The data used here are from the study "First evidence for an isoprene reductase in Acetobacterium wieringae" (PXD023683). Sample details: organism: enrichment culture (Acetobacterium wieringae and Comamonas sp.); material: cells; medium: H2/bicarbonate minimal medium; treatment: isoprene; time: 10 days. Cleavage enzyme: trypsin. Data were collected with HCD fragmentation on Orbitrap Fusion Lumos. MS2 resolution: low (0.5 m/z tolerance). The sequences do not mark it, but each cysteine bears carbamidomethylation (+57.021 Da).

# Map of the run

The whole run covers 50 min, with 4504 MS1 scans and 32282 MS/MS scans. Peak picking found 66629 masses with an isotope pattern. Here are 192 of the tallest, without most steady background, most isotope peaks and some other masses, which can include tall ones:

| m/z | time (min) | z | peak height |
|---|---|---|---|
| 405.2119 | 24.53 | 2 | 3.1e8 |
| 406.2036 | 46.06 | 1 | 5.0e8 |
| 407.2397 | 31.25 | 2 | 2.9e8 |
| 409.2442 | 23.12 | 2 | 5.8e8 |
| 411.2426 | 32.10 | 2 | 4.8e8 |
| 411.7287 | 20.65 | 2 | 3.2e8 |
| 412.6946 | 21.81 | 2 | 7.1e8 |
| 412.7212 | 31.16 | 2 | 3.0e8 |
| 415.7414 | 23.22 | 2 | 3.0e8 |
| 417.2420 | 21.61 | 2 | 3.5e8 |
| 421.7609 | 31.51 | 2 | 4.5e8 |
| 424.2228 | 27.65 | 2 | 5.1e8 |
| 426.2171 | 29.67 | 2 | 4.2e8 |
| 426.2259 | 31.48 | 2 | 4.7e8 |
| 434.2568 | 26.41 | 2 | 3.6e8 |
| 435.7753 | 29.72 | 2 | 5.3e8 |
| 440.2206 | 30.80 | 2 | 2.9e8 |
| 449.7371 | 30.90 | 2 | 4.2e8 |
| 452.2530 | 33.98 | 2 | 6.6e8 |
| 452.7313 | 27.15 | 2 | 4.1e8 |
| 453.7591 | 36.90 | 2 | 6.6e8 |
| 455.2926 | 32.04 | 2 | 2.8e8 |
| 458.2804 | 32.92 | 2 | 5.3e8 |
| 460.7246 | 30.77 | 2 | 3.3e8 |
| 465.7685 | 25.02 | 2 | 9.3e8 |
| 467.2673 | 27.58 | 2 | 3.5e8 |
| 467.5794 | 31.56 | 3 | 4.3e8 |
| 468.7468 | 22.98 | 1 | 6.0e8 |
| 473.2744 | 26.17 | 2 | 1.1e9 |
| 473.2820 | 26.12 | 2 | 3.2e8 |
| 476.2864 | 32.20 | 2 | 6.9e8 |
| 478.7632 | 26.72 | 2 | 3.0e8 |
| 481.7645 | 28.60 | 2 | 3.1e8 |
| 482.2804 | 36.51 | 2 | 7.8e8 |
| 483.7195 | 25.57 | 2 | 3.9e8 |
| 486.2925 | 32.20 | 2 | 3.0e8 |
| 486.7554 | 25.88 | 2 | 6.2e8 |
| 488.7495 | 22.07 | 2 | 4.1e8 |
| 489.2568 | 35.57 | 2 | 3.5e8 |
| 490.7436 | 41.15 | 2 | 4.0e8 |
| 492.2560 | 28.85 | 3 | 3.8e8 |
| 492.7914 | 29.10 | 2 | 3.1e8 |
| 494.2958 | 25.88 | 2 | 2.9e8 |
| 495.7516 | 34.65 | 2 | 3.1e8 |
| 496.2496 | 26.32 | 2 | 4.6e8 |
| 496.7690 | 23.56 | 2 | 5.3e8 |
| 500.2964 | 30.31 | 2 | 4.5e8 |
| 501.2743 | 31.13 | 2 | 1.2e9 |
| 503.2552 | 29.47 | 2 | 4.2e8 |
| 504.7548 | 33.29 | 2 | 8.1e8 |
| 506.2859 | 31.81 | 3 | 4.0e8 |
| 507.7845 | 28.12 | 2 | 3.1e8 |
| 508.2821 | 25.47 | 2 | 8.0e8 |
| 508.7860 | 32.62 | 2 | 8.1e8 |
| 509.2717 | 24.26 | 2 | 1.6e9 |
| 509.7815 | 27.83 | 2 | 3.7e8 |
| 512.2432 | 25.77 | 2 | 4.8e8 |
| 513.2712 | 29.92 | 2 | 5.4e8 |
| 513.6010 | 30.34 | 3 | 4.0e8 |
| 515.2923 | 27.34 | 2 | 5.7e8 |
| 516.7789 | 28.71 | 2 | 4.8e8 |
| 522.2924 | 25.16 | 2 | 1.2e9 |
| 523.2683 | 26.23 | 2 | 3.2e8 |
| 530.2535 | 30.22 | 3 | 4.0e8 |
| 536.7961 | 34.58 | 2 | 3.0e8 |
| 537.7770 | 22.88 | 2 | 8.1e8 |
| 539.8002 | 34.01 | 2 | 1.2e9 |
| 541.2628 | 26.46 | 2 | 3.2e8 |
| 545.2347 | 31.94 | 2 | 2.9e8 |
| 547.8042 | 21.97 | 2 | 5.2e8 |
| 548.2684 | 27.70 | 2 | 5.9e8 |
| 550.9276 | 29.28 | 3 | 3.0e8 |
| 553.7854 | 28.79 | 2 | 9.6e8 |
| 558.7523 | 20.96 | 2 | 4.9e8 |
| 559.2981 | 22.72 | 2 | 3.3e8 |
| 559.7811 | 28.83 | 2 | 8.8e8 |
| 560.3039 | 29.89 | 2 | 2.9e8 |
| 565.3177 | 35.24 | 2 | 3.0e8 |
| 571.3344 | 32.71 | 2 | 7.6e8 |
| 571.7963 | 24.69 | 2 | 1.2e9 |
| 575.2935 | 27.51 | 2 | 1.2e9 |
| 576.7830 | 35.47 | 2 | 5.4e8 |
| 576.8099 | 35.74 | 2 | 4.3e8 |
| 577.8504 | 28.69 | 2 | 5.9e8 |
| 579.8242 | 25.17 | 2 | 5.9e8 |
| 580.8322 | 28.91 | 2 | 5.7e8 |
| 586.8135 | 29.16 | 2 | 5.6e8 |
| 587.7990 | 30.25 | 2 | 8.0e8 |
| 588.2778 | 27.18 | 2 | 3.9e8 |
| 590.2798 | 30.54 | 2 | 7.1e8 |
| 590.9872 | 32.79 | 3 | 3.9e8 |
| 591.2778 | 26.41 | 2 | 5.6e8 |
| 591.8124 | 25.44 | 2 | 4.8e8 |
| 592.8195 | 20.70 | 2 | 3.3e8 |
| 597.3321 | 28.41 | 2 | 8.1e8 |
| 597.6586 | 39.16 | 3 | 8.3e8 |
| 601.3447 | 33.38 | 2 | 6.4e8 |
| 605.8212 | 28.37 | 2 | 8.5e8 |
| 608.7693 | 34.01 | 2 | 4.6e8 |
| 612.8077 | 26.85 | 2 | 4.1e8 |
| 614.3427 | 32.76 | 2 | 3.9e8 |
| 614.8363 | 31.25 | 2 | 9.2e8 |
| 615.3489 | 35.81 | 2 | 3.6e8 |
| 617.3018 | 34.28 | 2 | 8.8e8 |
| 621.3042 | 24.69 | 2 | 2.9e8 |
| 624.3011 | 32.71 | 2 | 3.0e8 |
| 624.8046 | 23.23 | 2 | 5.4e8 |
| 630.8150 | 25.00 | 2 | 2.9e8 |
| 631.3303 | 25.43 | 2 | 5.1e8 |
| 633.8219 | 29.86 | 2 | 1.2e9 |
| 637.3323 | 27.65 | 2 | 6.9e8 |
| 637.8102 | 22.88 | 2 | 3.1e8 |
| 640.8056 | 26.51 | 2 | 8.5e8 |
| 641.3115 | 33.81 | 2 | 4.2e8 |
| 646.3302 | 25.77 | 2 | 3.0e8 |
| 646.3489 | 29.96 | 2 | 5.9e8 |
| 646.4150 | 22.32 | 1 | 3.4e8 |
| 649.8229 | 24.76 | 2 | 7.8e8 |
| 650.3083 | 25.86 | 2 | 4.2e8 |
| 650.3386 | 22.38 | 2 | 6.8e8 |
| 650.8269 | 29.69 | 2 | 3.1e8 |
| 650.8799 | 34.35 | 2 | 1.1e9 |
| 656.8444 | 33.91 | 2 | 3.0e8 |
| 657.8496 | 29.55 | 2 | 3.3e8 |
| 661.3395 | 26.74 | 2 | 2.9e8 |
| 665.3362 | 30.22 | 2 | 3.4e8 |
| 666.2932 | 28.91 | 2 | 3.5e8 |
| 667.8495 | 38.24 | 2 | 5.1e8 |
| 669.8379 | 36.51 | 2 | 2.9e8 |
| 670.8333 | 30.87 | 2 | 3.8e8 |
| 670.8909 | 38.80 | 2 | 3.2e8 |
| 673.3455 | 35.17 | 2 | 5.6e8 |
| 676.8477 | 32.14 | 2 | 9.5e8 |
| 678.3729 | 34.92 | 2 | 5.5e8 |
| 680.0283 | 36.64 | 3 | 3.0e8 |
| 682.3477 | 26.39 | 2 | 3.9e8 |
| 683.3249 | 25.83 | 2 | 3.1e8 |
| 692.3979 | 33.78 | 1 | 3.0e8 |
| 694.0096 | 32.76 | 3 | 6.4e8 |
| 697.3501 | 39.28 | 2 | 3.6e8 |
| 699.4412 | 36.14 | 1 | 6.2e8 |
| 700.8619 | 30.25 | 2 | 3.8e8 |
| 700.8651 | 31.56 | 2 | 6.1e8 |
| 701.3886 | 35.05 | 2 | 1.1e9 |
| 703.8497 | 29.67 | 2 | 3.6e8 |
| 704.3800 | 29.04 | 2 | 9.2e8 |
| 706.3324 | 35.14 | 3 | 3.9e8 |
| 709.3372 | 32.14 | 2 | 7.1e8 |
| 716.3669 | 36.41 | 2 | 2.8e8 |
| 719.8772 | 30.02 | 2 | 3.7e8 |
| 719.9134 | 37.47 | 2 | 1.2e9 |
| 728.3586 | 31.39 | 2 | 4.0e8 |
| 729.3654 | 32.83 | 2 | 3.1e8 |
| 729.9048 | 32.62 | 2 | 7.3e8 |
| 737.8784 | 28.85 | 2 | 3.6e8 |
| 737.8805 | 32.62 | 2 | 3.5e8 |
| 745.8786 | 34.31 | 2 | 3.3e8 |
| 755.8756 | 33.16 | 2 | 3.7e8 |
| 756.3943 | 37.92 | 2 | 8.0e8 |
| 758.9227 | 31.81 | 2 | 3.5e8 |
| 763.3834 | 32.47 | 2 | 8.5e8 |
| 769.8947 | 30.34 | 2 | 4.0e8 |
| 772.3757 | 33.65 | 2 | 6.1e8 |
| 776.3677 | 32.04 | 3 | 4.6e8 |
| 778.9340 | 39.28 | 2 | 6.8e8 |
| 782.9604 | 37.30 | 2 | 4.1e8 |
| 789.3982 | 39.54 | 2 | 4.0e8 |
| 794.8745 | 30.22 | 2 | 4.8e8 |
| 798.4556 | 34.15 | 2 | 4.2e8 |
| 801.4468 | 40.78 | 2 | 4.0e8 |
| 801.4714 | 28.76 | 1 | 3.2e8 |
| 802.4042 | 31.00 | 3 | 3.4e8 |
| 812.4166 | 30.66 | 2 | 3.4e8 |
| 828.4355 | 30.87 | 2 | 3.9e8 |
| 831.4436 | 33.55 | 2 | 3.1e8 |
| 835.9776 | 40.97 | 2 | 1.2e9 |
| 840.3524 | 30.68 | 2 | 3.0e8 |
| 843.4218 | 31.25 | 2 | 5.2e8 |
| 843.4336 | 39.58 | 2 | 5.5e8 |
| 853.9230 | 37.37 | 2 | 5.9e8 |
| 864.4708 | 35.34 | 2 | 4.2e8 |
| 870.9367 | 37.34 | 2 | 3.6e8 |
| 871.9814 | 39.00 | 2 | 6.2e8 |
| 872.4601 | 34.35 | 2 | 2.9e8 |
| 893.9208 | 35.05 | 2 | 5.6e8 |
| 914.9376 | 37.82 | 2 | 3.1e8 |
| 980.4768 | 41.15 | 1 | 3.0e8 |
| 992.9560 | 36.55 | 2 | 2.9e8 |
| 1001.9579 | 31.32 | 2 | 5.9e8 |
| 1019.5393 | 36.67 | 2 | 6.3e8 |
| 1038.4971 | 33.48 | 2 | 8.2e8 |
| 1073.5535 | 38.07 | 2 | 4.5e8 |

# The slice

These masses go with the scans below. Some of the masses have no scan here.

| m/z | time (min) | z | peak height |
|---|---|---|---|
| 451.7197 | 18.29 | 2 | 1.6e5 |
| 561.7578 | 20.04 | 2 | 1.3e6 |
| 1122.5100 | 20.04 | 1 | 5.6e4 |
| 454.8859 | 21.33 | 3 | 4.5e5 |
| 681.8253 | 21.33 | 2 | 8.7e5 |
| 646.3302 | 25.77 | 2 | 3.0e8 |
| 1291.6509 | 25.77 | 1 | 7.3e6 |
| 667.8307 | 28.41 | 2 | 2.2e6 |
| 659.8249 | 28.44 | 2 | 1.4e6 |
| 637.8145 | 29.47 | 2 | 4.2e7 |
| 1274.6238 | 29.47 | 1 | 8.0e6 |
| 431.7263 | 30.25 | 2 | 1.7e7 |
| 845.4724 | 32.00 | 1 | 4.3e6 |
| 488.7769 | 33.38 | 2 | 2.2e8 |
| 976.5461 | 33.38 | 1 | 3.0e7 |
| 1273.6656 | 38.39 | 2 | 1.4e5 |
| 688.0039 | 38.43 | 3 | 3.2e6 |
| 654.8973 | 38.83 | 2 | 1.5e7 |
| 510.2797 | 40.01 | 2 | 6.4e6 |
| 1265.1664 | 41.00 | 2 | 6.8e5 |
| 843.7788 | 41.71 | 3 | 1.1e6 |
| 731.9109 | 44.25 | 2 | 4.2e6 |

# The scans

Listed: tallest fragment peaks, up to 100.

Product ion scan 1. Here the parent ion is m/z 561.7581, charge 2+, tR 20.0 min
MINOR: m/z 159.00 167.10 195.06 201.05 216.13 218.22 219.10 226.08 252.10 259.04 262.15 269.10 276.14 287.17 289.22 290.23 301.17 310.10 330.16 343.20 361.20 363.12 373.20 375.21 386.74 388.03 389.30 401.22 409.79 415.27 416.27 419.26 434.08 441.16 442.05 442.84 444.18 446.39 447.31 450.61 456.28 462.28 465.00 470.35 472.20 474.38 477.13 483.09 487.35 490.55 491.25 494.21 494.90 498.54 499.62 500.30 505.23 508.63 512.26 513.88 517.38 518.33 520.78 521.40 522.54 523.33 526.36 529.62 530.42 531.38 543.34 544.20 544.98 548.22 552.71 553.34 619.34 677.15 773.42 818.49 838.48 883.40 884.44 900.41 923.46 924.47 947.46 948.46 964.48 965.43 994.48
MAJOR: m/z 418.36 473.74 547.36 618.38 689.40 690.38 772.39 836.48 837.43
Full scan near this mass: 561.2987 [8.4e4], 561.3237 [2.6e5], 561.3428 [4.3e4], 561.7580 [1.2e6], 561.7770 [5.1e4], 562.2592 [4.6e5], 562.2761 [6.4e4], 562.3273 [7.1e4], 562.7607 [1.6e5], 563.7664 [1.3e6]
Labelled peaks:
ion	m/z
y2	218.22
y3	289.22
y4	418.36
y5	547.36
y6	618.38
y7	689.40
y8	836.48
y9	964.48
y10^2+	526.36
b3	287.17
b5	505.23
y4-NH3	401.22
y8-H2O	818.49
y9-NH3	947.46
y9-H2O^2+	473.74
b3-H2O	269.10
b5-H2O	487.35
precursor-H2O^2+	552.71
y4 13C	419.26
y5 13C	548.22
y6 13C	619.34
y7 13C	690.38
y8 13C	837.43
y9 13C	965.43
Possible identities:
- ASQM(+15.99)AAEEAAK [0.99]

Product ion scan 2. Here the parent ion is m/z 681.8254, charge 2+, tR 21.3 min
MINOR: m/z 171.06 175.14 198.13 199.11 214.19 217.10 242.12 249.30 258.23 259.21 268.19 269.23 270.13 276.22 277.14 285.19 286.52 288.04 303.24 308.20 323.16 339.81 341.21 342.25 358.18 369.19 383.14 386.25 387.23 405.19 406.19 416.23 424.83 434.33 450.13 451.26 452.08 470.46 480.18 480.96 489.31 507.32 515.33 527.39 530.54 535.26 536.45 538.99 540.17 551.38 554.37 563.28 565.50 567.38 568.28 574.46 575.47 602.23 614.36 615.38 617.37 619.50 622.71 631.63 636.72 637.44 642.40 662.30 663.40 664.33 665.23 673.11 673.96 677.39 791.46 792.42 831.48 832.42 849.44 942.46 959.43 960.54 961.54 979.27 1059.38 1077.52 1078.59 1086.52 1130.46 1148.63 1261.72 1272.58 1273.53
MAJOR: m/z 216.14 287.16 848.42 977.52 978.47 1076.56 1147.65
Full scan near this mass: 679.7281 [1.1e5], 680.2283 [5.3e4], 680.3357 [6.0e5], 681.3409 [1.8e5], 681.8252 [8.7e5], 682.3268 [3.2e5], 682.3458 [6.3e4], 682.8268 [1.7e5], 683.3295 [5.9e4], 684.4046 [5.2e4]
Labelled peaks:
ion	m/z
y1	175.14
y2	303.24
y3	434.33
y4	563.28
y5	677.39
y6	791.46
y7	848.42
y8	977.52
y8^2+	489.31
y9	1076.56
y9^2+	538.99
y10	1147.65
y10^2+	574.46
y11	1261.72
b2	216.14
b3	287.16
b4	386.25
b5	515.33
y2-H2O	285.19
y7-NH3	831.48
y8-H2O	959.43
y8-NH3	960.54
b2-H2O	198.13
b2-NH3	199.11
b3-H2O	269.23
b4-NH3	369.19
b6-H2O	554.37
a4	358.18
precursor-H2O^2+	673.11
y6 13C	792.42
y7-NH3 13C	832.42
y7 13C	849.44
y8-NH3 13C	961.54
y8 13C	978.47
y9 13C	1077.52
y10 13C	1148.63
Possible identities:
- TNAVEGNNEMKR [0.99]

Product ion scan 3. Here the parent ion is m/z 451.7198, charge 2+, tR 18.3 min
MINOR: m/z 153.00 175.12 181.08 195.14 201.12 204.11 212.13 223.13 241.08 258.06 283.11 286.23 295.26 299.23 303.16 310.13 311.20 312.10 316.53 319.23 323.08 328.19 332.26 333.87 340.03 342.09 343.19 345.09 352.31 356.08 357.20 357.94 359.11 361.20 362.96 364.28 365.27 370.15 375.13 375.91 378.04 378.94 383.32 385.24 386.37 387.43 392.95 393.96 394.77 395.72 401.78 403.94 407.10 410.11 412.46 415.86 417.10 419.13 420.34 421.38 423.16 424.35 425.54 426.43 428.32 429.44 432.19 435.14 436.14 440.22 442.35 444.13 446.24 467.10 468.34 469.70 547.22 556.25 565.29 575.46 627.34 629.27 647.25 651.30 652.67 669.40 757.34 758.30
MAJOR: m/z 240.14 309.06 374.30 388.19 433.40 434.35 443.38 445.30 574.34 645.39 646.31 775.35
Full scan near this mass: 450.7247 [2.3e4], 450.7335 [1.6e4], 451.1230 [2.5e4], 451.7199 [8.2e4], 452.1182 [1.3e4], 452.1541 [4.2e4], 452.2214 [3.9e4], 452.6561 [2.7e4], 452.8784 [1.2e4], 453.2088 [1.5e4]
Labelled peaks:
ion	m/z
y1	175.12
y2	303.16
y3	374.30
y4	445.30
y5	574.34
y6	645.39
b2	258.06
y2-NH3	286.23
b2-H2O	240.14
b3-H2O	311.20
b4-H2O	440.22
y3 13C	375.13
y4 13C	446.24
y5 13C	575.46
y6 13C	646.31
Possible identities:
- EQAEAAQR [0.99]

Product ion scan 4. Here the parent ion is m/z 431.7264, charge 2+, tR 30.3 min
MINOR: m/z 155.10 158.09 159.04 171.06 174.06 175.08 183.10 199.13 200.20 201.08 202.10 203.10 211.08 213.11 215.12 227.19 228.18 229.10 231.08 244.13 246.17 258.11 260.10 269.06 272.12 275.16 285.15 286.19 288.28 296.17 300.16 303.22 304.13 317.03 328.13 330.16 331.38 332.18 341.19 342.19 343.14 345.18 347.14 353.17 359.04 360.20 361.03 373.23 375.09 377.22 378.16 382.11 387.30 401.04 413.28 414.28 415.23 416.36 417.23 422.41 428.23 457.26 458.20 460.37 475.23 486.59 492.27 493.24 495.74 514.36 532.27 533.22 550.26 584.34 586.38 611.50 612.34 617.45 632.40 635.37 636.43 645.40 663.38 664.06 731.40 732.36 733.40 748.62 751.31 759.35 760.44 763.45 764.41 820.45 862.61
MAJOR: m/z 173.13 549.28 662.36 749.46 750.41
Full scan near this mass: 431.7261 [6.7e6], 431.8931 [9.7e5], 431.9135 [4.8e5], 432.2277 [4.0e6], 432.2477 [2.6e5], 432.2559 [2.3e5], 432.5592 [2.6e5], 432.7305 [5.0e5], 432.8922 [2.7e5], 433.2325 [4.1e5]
Labelled peaks:
ion	m/z
y1	175.08
y2	246.17
y3	377.22
y4	492.27
y5	549.28
y6	662.36
y7	749.46
b2	201.08
y3-NH3	360.20
y5-NH3	532.27
y7-H2O	731.40
b2-H2O	183.10
a2	173.13
a3	286.19
y3 13C	378.16
y4 13C	493.24
y5 13C	550.26
y6 13C	663.38
y7 13C	750.41
Possible identities:
- ISIGDMAR [0.99]

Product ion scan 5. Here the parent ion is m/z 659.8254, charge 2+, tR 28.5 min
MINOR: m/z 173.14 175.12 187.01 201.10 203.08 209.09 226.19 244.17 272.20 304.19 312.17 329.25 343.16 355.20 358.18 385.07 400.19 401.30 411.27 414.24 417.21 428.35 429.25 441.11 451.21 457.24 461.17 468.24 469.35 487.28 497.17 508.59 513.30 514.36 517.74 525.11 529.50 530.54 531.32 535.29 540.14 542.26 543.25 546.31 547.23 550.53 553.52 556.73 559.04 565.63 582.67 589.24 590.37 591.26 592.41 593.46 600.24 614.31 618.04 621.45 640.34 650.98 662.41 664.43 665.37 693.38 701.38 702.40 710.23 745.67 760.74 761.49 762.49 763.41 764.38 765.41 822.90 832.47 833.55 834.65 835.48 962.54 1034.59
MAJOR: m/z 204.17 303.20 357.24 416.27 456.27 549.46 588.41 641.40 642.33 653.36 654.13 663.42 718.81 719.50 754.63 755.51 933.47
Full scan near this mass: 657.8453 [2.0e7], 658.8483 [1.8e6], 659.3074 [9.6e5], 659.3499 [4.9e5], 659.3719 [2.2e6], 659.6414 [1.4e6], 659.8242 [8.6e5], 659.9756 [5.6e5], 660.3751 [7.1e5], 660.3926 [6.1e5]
Labelled peaks:
ion	m/z
y1	175.12
y4	416.27
y5	531.32
y6	588.41
y7	701.38
y8	832.47
y9	933.47
y10	1034.59
y10^2+	517.74
y11^2+	546.31
b6	487.28
y5-H2O	513.30
b6-H2O	469.35
b7-H2O	600.24
precursor-H2O^2+	650.98
y4 13C	417.21
y6 13C	589.24
Possible identities:
- IGGGTTMIGDPSGR [0.90]

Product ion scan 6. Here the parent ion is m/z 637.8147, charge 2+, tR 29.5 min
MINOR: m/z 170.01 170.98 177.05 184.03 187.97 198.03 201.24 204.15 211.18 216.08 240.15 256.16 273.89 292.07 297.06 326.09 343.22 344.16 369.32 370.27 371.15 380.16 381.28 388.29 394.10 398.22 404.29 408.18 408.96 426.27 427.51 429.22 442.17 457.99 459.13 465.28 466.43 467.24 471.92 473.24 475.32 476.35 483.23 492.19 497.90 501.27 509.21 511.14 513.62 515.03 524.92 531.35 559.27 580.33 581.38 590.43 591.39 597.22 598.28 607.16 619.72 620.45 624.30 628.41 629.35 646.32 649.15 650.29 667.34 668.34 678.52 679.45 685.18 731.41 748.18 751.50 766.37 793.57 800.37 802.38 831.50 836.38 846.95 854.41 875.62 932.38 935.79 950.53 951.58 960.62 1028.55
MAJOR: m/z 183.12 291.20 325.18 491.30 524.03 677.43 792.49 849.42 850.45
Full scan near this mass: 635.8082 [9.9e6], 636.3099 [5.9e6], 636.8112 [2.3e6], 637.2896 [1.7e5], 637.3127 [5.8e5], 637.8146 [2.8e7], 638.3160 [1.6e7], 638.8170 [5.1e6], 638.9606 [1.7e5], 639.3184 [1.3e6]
Labelled peaks:
ion	m/z
y2	204.15
y3	291.20
y4	404.29
y5	491.30
y6	590.43
y7	677.43
y8	792.49
y9	849.42
y10	950.53
b2	211.18
b3	325.18
b4	426.27
b5	483.23
b6	598.28
y5-H2O	473.24
y9-H2O	831.50
y11-H2O^2+	524.03
b4-H2O	408.18
b5-H2O	465.28
b6-H2O	580.33
b7-H2O	667.34
b8-H2O	766.37
b9-NH3	854.41
a2	183.12
a4	398.22
y5 13C	492.19
y6 13C	591.39
y7 13C	678.52
y8 13C	793.57
y9 13C	850.45
y10 13C	951.58
Possible identities:
- (-17.03)-QVNTGDSVSLSGK [0.99]

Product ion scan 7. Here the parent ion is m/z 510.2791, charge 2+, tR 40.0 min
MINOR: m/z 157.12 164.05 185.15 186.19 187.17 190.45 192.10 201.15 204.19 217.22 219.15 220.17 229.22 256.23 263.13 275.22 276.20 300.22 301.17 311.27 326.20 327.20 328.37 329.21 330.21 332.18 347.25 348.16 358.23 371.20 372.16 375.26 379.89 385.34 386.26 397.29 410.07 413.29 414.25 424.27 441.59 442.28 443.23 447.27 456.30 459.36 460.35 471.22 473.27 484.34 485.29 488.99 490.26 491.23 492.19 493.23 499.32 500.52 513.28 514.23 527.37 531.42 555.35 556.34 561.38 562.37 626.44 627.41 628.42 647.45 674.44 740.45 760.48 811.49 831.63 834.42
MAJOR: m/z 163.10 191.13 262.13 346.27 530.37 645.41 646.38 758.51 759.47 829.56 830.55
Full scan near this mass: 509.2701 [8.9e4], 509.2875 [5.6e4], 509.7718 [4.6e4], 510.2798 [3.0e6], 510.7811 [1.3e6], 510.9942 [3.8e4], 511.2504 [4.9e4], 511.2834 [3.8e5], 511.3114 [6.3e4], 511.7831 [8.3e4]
Labelled peaks:
ion	m/z
y2	204.19
y3	275.22
y4	346.27
y5	459.36
y6	530.37
y7	645.41
y8	758.51
y8^2+	379.89
y9	829.56
b1	191.13
b2	262.13
b3	375.26
b4	490.26
b5	561.38
y4-NH3	329.21
y5-NH3	442.28
y6-NH3	513.28
y7-H2O	627.41
a1	163.10
y5-NH3 13C	443.23
y5 13C	460.35
b4 13C	491.23
y6-NH3 13C	514.23
y6 13C	531.42
b5 13C	562.37
y7 13C	646.38
y8 13C	759.47
y9 13C	830.55
Possible identities:
- (+43.01)-FAIDAIAAGK [0.85]

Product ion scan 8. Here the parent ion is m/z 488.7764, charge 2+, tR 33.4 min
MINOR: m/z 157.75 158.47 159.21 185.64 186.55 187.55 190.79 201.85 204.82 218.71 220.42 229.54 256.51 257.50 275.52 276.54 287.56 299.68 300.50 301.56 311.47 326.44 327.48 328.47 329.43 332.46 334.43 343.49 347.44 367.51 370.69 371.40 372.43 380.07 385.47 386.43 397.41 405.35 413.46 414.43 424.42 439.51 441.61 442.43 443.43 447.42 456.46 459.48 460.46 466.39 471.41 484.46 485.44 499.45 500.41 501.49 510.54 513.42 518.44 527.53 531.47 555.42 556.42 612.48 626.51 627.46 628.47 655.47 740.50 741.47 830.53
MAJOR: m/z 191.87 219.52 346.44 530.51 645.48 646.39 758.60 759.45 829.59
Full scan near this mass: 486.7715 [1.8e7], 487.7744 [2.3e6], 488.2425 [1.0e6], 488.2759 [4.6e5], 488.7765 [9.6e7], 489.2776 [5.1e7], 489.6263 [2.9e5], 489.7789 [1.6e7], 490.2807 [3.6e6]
Against scan 7, this peptide measures about 43.01 Da lighter. Recurring here: that scan's y3, y4, y5, y6, y7, y8, y8^2+ and y9. Shifted by that mass: scan 7's b2 to 219.52, b3 to 332.46, b4 to 447.42, b5 to 518.44.
Labelled peaks:
ion	m/z
y3	275.52
y4	346.44
y5	459.48
y6	530.51
y7	645.48
y8	758.60
y8^2+	380.07
y9	829.59
b2	219.52
b3	332.46
b4	447.42
b5	518.44
y4-NH3	329.43
y5-NH3	442.43
y6-NH3	513.42
y7-H2O	627.46
y8-H2O	740.50
y5-NH3 13C	443.43
y5 13C	460.46
y6 13C	531.47
y7 13C	646.39
y8-H2O 13C	741.47
y8 13C	759.45
Possible identities:
- FAIDAIAAGK [0.99]

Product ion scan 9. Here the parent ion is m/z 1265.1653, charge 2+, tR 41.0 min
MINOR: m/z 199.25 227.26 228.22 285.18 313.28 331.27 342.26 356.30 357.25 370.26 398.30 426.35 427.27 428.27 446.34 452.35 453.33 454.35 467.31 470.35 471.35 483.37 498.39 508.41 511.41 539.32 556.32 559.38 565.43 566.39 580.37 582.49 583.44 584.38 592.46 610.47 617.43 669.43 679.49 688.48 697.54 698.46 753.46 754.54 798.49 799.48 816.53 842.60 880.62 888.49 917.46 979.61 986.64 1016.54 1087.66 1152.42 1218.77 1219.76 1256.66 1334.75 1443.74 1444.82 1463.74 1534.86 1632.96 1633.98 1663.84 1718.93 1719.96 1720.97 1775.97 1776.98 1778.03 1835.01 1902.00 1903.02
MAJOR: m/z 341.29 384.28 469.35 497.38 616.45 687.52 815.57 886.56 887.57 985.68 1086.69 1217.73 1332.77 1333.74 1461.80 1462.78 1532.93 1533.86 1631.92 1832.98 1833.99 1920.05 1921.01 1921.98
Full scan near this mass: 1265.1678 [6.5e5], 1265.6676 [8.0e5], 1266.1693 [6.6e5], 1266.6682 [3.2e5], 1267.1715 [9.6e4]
Labelled peaks:
ion	m/z
y3	331.27
y4	446.34
y5	559.38
y6	616.45
y7	687.52
y8	815.57
y9	886.56
y10	985.68
y11	1086.69
y12	1217.73
y13	1332.77
y14	1461.80
y15	1532.93
y16	1631.92
y17	1718.93
y18	1775.97
y19	1832.98
y20	1920.05
y25^2+	1152.42
b2	227.26
b4	341.29
b5	454.35
b6	511.41
b7	610.47
b8	697.54
b9	754.54
y4-H2O	428.27
y8-NH3	798.49
y14-NH3	1444.82
y20-H2O	1902.00
y20-NH3	1903.02
b7-H2O	592.46
b8-H2O	679.49
b11-H2O	880.62
b12-H2O	979.61
a2	199.25
a5	426.35
a6	483.37
a7	582.49
a4 or y3-H2O	313.28
y6 13C	617.43
y7 13C	688.48
y8-NH3 13C	799.48
y9 13C	887.57
y10 13C	986.64
y11 13C	1087.66
y12 13C	1218.77
y13 13C	1333.74
y14 13C	1462.78
y15 13C	1533.86
y16 13C	1632.96
y17 13C	1719.96
y18 13C	1776.98
y19 13C	1833.99
y20 13C	1921.01
Possible identities:
- IIGGIGVSGGSVAEDMTVAQAGLDALK [0.50]
- IIGGIGVSGGSVAEDMTVAQAGLDAIK [0.50]

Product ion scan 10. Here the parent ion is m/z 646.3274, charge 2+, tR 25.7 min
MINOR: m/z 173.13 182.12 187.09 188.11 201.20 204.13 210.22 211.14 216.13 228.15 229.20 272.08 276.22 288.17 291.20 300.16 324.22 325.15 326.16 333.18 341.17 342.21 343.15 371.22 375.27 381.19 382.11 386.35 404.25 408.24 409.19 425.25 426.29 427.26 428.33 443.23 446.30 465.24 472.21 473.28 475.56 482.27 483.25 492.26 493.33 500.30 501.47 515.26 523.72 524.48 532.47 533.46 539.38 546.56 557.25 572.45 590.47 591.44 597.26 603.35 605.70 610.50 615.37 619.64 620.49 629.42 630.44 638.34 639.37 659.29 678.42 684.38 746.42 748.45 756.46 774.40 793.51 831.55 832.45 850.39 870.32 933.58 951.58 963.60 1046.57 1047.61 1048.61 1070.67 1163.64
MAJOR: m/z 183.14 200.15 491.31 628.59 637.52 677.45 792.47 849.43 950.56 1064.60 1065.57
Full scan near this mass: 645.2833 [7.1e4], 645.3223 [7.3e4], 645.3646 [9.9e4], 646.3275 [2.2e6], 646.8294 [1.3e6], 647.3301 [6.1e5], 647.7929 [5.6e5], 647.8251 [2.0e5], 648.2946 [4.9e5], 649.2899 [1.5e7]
Against scan 6, the neutral mass is about 17.03 Da heavier. Recurring here: that scan's y3, y4, y5, y6, y7, y8, y9 and y10. Shifted by that mass: scan 6's b2 to 228.15, b3 to 342.21, b4 to 443.23, b5 to 500.30, b6 to 615.37.
Labelled peaks:
ion	m/z
y2	204.13
y3	291.20
y4	404.25
y5	491.31
y6	590.47
y7	677.45
y8	792.47
y9	849.43
y10	950.56
y11	1064.60
y12	1163.64
b2	228.15
b3	342.21
b4	443.23
b5	500.30
b6	615.37
y2-NH3	187.09
y4-H2O	386.35
y5-H2O	473.28
y6-H2O	572.45
y8-H2O	774.40
y9-H2O	831.55
y10-NH3	933.58
y11-H2O	1046.57
y11-NH3	1047.61
b2-H2O	210.22
b3-H2O	324.22
b3-NH3	325.15
b4-NH3	426.29
b5-H2O	482.27
b6-H2O	597.26
b7-H2O	684.38
a2	200.15
a5	472.21
precursor-H2O^2+	637.52
b4-NH3 13C	427.26
y5 13C	492.26
y6 13C	591.44
y7 13C	678.42
y8 13C	793.51
y9 13C	850.39
y10 13C	951.58
y11-NH3 13C	1048.61
y11 13C	1065.57
Possible identities:
- QVNTGDSVSLSGK [0.99]

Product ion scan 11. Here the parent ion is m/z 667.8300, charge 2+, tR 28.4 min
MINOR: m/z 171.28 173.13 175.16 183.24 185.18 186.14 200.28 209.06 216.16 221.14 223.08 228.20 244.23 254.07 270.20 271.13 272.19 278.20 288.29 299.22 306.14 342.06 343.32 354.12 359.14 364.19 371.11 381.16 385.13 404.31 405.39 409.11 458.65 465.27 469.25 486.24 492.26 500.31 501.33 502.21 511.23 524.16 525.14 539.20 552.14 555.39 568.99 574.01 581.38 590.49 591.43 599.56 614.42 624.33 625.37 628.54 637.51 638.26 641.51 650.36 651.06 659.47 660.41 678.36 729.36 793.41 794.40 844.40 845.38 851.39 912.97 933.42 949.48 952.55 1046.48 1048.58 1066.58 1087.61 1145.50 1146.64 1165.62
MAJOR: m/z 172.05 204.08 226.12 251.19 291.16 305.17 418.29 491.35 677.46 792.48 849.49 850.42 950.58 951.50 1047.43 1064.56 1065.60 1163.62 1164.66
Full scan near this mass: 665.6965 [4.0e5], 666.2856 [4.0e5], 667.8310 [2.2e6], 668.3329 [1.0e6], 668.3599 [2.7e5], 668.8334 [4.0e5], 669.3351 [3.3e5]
Relative to scan 10, this peptide measures about 43.01 Da heavier. The peaks in common include that scan's y5, y6, y7, y8, y9, y10, y11 and y12. Moved by the same mass: that scan's b2 to 271.13, b3 to 385.13, b4 to 486.24.
Labelled peaks:
ion	m/z
y2	204.08
y3	291.16
y4	404.31
y5	491.35
y6	590.49
y7	677.46
y8	792.48
y9	849.49
y10	950.58
y11	1064.56
y12	1163.62
b1	172.05
b2	271.13
b3	385.13
b4	486.24
b8	844.40
y2-H2O	186.14
y7-NH3	660.41
y10-NH3	933.42
y12-H2O	1145.50
y12-NH3	1146.64
b2-NH3	254.07
b4-NH3	469.25
y5 13C	492.26
y7 13C	678.36
y8 13C	793.41
y9 13C	850.42
y11 13C	1065.60
y12 13C	1164.66
Possible identities:
- (+43.01)-QVNTGDSVSLSGK [0.90]

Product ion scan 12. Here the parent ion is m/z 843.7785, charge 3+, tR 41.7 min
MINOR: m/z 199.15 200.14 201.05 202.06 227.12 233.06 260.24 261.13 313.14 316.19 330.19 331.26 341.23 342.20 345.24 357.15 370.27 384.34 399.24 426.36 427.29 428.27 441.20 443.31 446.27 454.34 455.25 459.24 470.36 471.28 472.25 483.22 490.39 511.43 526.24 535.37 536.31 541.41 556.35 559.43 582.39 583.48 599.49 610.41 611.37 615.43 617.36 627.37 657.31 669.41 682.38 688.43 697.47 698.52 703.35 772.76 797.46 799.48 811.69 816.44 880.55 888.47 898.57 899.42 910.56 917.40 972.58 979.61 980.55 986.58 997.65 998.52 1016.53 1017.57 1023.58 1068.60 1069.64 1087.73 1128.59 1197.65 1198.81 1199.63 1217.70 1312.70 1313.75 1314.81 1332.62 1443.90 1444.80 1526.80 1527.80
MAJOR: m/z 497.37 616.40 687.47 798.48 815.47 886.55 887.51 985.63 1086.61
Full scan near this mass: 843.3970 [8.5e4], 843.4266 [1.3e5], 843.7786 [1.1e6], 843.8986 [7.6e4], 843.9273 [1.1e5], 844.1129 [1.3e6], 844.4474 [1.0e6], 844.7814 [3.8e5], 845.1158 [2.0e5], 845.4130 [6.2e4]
Labelled peaks:
ion	m/z
y2	260.24
y3	331.26
y4	446.27
y5	559.43
y6	616.40
y7	687.47
y8	815.47
y9	886.55
y10	985.63
y11	1086.61
y12	1217.70
y13	1332.62
b2	227.12
b4	341.23
b5	454.34
b6	511.43
b7	610.41
b8	697.47
b11	898.57
b12	997.65
b13	1068.60
b14	1197.65
b14^2+	599.49
b15	1312.70
y8-H2O	797.46
y8-NH3	798.48
b11-H2O	880.55
b12-H2O	979.61
b17-H2O	1526.80
a2	199.15
a5	426.36
a7	582.39
y7-H2O or a8	669.41
b7 13C	611.37
y6 13C	617.36
y7 13C	688.43
y8-NH3 13C	799.48
y9 13C	887.51
b12-H2O 13C	980.55
y10 13C	986.58
y11 13C	1087.73
b15 13C	1313.75
Possible identities:
- IIGGIGVSGGSVAEDMTVAQAGLDALK [0.50]
- IIGGIGVSGGSVAEDMTVAQAGLDAIK [0.50]

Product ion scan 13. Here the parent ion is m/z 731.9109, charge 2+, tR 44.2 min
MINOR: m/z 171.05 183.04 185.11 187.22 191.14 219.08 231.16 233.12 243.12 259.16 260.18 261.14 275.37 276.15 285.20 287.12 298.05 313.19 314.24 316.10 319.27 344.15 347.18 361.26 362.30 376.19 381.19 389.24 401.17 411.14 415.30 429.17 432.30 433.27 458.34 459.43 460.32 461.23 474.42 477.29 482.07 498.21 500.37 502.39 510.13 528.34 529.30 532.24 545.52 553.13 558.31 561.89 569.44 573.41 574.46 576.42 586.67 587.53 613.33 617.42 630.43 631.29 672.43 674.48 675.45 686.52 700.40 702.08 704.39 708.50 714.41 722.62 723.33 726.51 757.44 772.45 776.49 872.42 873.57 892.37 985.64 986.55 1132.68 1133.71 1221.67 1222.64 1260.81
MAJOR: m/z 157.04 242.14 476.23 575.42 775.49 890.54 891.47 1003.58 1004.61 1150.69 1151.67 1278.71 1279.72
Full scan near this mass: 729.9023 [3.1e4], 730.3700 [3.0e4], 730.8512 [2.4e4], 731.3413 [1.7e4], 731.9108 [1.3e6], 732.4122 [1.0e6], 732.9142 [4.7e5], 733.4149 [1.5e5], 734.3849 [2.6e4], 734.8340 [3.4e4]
Labelled peaks:
ion	m/z
y2	260.18
y3	361.26
y4	476.23
y5	575.42
y6	674.48
y7	775.49
y8	890.54
y9	1003.58
y10	1150.69
y11	1221.67
y12	1278.71
b2	185.11
b3	242.14
b4	313.19
b5	460.32
b6	573.41
y4-H2O	458.34
y5-NH3	558.31
y7-H2O	757.44
y8-H2O	872.42
y9-H2O	985.64
y10-H2O	1132.68
a2	157.04
a4	285.20
a5	432.30
y3 13C	362.30
b5 13C	461.23
y4 13C	477.29
y5 13C	576.42
y6 13C	675.45
y7 13C	776.49
y8 13C	891.47
y9 13C	1004.61
y10 13C	1151.67
y11 13C	1222.64
y12 13C	1279.72
Possible identities:
- ALGAFLDTVVDTLK [0.99]

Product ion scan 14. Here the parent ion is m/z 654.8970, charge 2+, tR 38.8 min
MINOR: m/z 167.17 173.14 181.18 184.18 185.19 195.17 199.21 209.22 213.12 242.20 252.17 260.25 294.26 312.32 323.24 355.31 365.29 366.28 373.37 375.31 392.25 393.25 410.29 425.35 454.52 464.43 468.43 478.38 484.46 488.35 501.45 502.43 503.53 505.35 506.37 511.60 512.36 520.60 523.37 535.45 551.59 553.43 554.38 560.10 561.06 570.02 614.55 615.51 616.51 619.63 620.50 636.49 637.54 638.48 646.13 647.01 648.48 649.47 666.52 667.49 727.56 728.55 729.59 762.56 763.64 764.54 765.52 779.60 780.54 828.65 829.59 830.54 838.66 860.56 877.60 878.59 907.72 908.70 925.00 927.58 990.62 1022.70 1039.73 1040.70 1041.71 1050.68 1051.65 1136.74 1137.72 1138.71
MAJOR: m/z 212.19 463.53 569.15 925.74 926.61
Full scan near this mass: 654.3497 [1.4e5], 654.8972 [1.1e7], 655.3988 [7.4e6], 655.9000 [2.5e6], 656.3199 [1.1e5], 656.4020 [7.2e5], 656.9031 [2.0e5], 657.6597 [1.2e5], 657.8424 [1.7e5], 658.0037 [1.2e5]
Labelled peaks:
ion	m/z
y2	260.25
y3	373.37
y4	501.45
y5	614.55
y6	727.56
y7	828.65
y8	925.74
y8^2+	463.53
y9	1039.73
y9^2+	520.60
y10	1136.74
y10^2+	569.15
y11^2+	619.63
b2	173.14
y3-H2O	355.31
y8-H2O	907.72
precursor-H2O^2+	646.13
y4 13C	502.43
y5 13C	615.51
y6 13C	728.55
y7 13C	829.59
y8 13C	926.61
y9 13C	1040.70
y10 13C	1137.72
Possible identities:
- ATPNPTILQILK [0.99]

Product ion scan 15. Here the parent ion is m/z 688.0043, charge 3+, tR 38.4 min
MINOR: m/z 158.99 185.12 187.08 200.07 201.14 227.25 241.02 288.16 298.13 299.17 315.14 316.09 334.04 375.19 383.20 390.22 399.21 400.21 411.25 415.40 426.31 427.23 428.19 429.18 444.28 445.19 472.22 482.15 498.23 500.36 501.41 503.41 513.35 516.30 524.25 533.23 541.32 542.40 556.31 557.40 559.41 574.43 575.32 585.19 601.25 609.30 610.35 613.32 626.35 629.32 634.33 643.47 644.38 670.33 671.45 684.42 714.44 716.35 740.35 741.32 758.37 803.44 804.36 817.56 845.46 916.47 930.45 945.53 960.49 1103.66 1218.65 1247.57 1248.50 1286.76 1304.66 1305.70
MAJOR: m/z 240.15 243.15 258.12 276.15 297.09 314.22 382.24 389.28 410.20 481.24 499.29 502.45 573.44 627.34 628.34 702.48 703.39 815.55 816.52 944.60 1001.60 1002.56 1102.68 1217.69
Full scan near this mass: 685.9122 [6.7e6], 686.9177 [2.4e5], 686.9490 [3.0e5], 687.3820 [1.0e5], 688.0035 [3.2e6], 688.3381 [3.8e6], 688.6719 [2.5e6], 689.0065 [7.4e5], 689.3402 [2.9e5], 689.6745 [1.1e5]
Labelled peaks:
ion	m/z
y2	276.15
y3	389.28
y4	502.45
y5	573.44
y6	702.48
y7	815.55
y8	944.60
y9	1001.60
y10	1102.68
y11	1217.69
y12	1304.66
b2	258.12
b4	428.19
b5	499.29
b6	627.34
b6^2+	314.22
b7	758.37
b8	845.46
b9	960.49
b12	1247.57
y6-H2O	684.42
b2-H2O	240.15
b7-H2O	740.35
y11^2+ or b6-H2O	609.30
y3 13C	390.22
y4 13C	503.41
y5 13C	574.43
b6 13C	628.34
y6 13C	703.39
y7 13C	816.52
y8 13C	945.53
y9 13C	1002.56
y10 13C	1103.66
y11 13C	1218.65
b12 13C	1248.50
y12 13C	1305.70
Possible identities:
- EQGLAQMSDTGELEAIIEK [0.99]

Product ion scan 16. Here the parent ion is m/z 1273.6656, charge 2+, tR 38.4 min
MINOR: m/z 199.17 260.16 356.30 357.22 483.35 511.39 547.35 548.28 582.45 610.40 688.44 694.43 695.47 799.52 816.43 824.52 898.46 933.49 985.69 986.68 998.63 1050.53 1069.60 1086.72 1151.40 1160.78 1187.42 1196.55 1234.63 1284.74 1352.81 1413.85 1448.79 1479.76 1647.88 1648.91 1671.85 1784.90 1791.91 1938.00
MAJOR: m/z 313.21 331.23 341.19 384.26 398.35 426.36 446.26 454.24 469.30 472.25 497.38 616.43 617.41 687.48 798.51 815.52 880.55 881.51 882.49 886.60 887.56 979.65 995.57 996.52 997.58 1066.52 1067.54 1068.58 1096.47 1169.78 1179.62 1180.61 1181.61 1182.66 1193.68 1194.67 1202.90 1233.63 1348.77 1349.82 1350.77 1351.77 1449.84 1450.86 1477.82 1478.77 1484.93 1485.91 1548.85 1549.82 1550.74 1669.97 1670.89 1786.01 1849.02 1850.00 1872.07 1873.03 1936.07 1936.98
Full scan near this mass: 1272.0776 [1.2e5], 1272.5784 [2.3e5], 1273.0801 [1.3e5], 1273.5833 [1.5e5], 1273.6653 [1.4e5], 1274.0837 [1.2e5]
Labelled peaks:
ion	m/z
y2	260.16
y3	331.23
y4	446.26
y6	616.43
y7	687.48
y8	815.52
y9	886.60
y10	985.69
y11	1086.72
y12	1233.63
y13	1348.77
y14	1477.82
y15	1548.85
y16	1647.88
y16^2+	824.52
y18	1791.91
y19	1849.02
y20	1936.07
b4	341.19
b5	454.24
b6	511.39
b7	610.40
b11	898.46
y8-NH3	798.51
b11-H2O	880.55
b12-H2O	979.65
a2	199.17
a5	426.36
a6	483.35
a7	582.45
a15	1284.74
a4 or y3-H2O	313.21
y6 13C	617.41
y7 13C	688.44
y8 13C	816.43
y9 13C	887.56
y10 13C	986.68
y12 13C	1234.63
y14 13C	1478.77
y15 13C	1549.82
y16 13C	1648.91
y19 13C	1850.00
y20 13C	1936.98
Possible identities:
- IIGGIGVSGGSVAEDM(+15.99)TVAQAGLDALK via the M+1 peak [0.70]
- IIGGIGVSGGSVAEDM(+15.99)TVAQAGLDAIK via the M+1 peak [0.30]

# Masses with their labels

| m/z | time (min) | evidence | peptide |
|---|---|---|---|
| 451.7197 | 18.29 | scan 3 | EQAEAAQR |
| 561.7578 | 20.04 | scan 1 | ASQM(+15.99)AAEEAAK |
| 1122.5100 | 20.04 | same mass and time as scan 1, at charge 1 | ASQM(+15.99)AAEEAAK |
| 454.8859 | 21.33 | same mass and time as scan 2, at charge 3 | TNAVEGNNEMKR |
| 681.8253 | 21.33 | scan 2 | TNAVEGNNEMKR |
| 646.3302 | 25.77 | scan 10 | QVNTGDSVSLSGK |
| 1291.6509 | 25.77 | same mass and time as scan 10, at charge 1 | QVNTGDSVSLSGK |
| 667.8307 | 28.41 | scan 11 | (+43.01)-QVNTGDSVSLSGK |
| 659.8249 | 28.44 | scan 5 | IGGGTTMIGDPSGR |
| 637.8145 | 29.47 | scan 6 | (-17.03)-QVNTGDSVSLSGK |
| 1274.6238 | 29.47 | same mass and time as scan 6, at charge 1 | (-17.03)-QVNTGDSVSLSGK |
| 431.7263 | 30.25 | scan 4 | ISIGDMAR |
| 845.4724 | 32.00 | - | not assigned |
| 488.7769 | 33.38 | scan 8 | FAIDAIAAGK |
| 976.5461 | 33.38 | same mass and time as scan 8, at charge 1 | FAIDAIAAGK |
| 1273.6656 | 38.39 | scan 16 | IIGGIGVSGGSVAEDM(+15.99)TVAQAGLDALK via the M+1 peak (I or L uncertain) |
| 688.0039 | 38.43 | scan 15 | EQGLAQMSDTGELEAIIEK |
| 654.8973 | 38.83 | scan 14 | ATPNPTILQILK |
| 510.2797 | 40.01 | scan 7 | (+43.01)-FAIDAIAAGK |
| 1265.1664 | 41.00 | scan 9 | IIGGIGVSGGSVAEDMTVAQAGLDALK (I or L uncertain) |
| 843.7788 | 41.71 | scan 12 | IIGGIGVSGGSVAEDMTVAQAGLDALK (I or L uncertain) |
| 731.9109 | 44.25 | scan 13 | ALGAFLDTVVDTLK |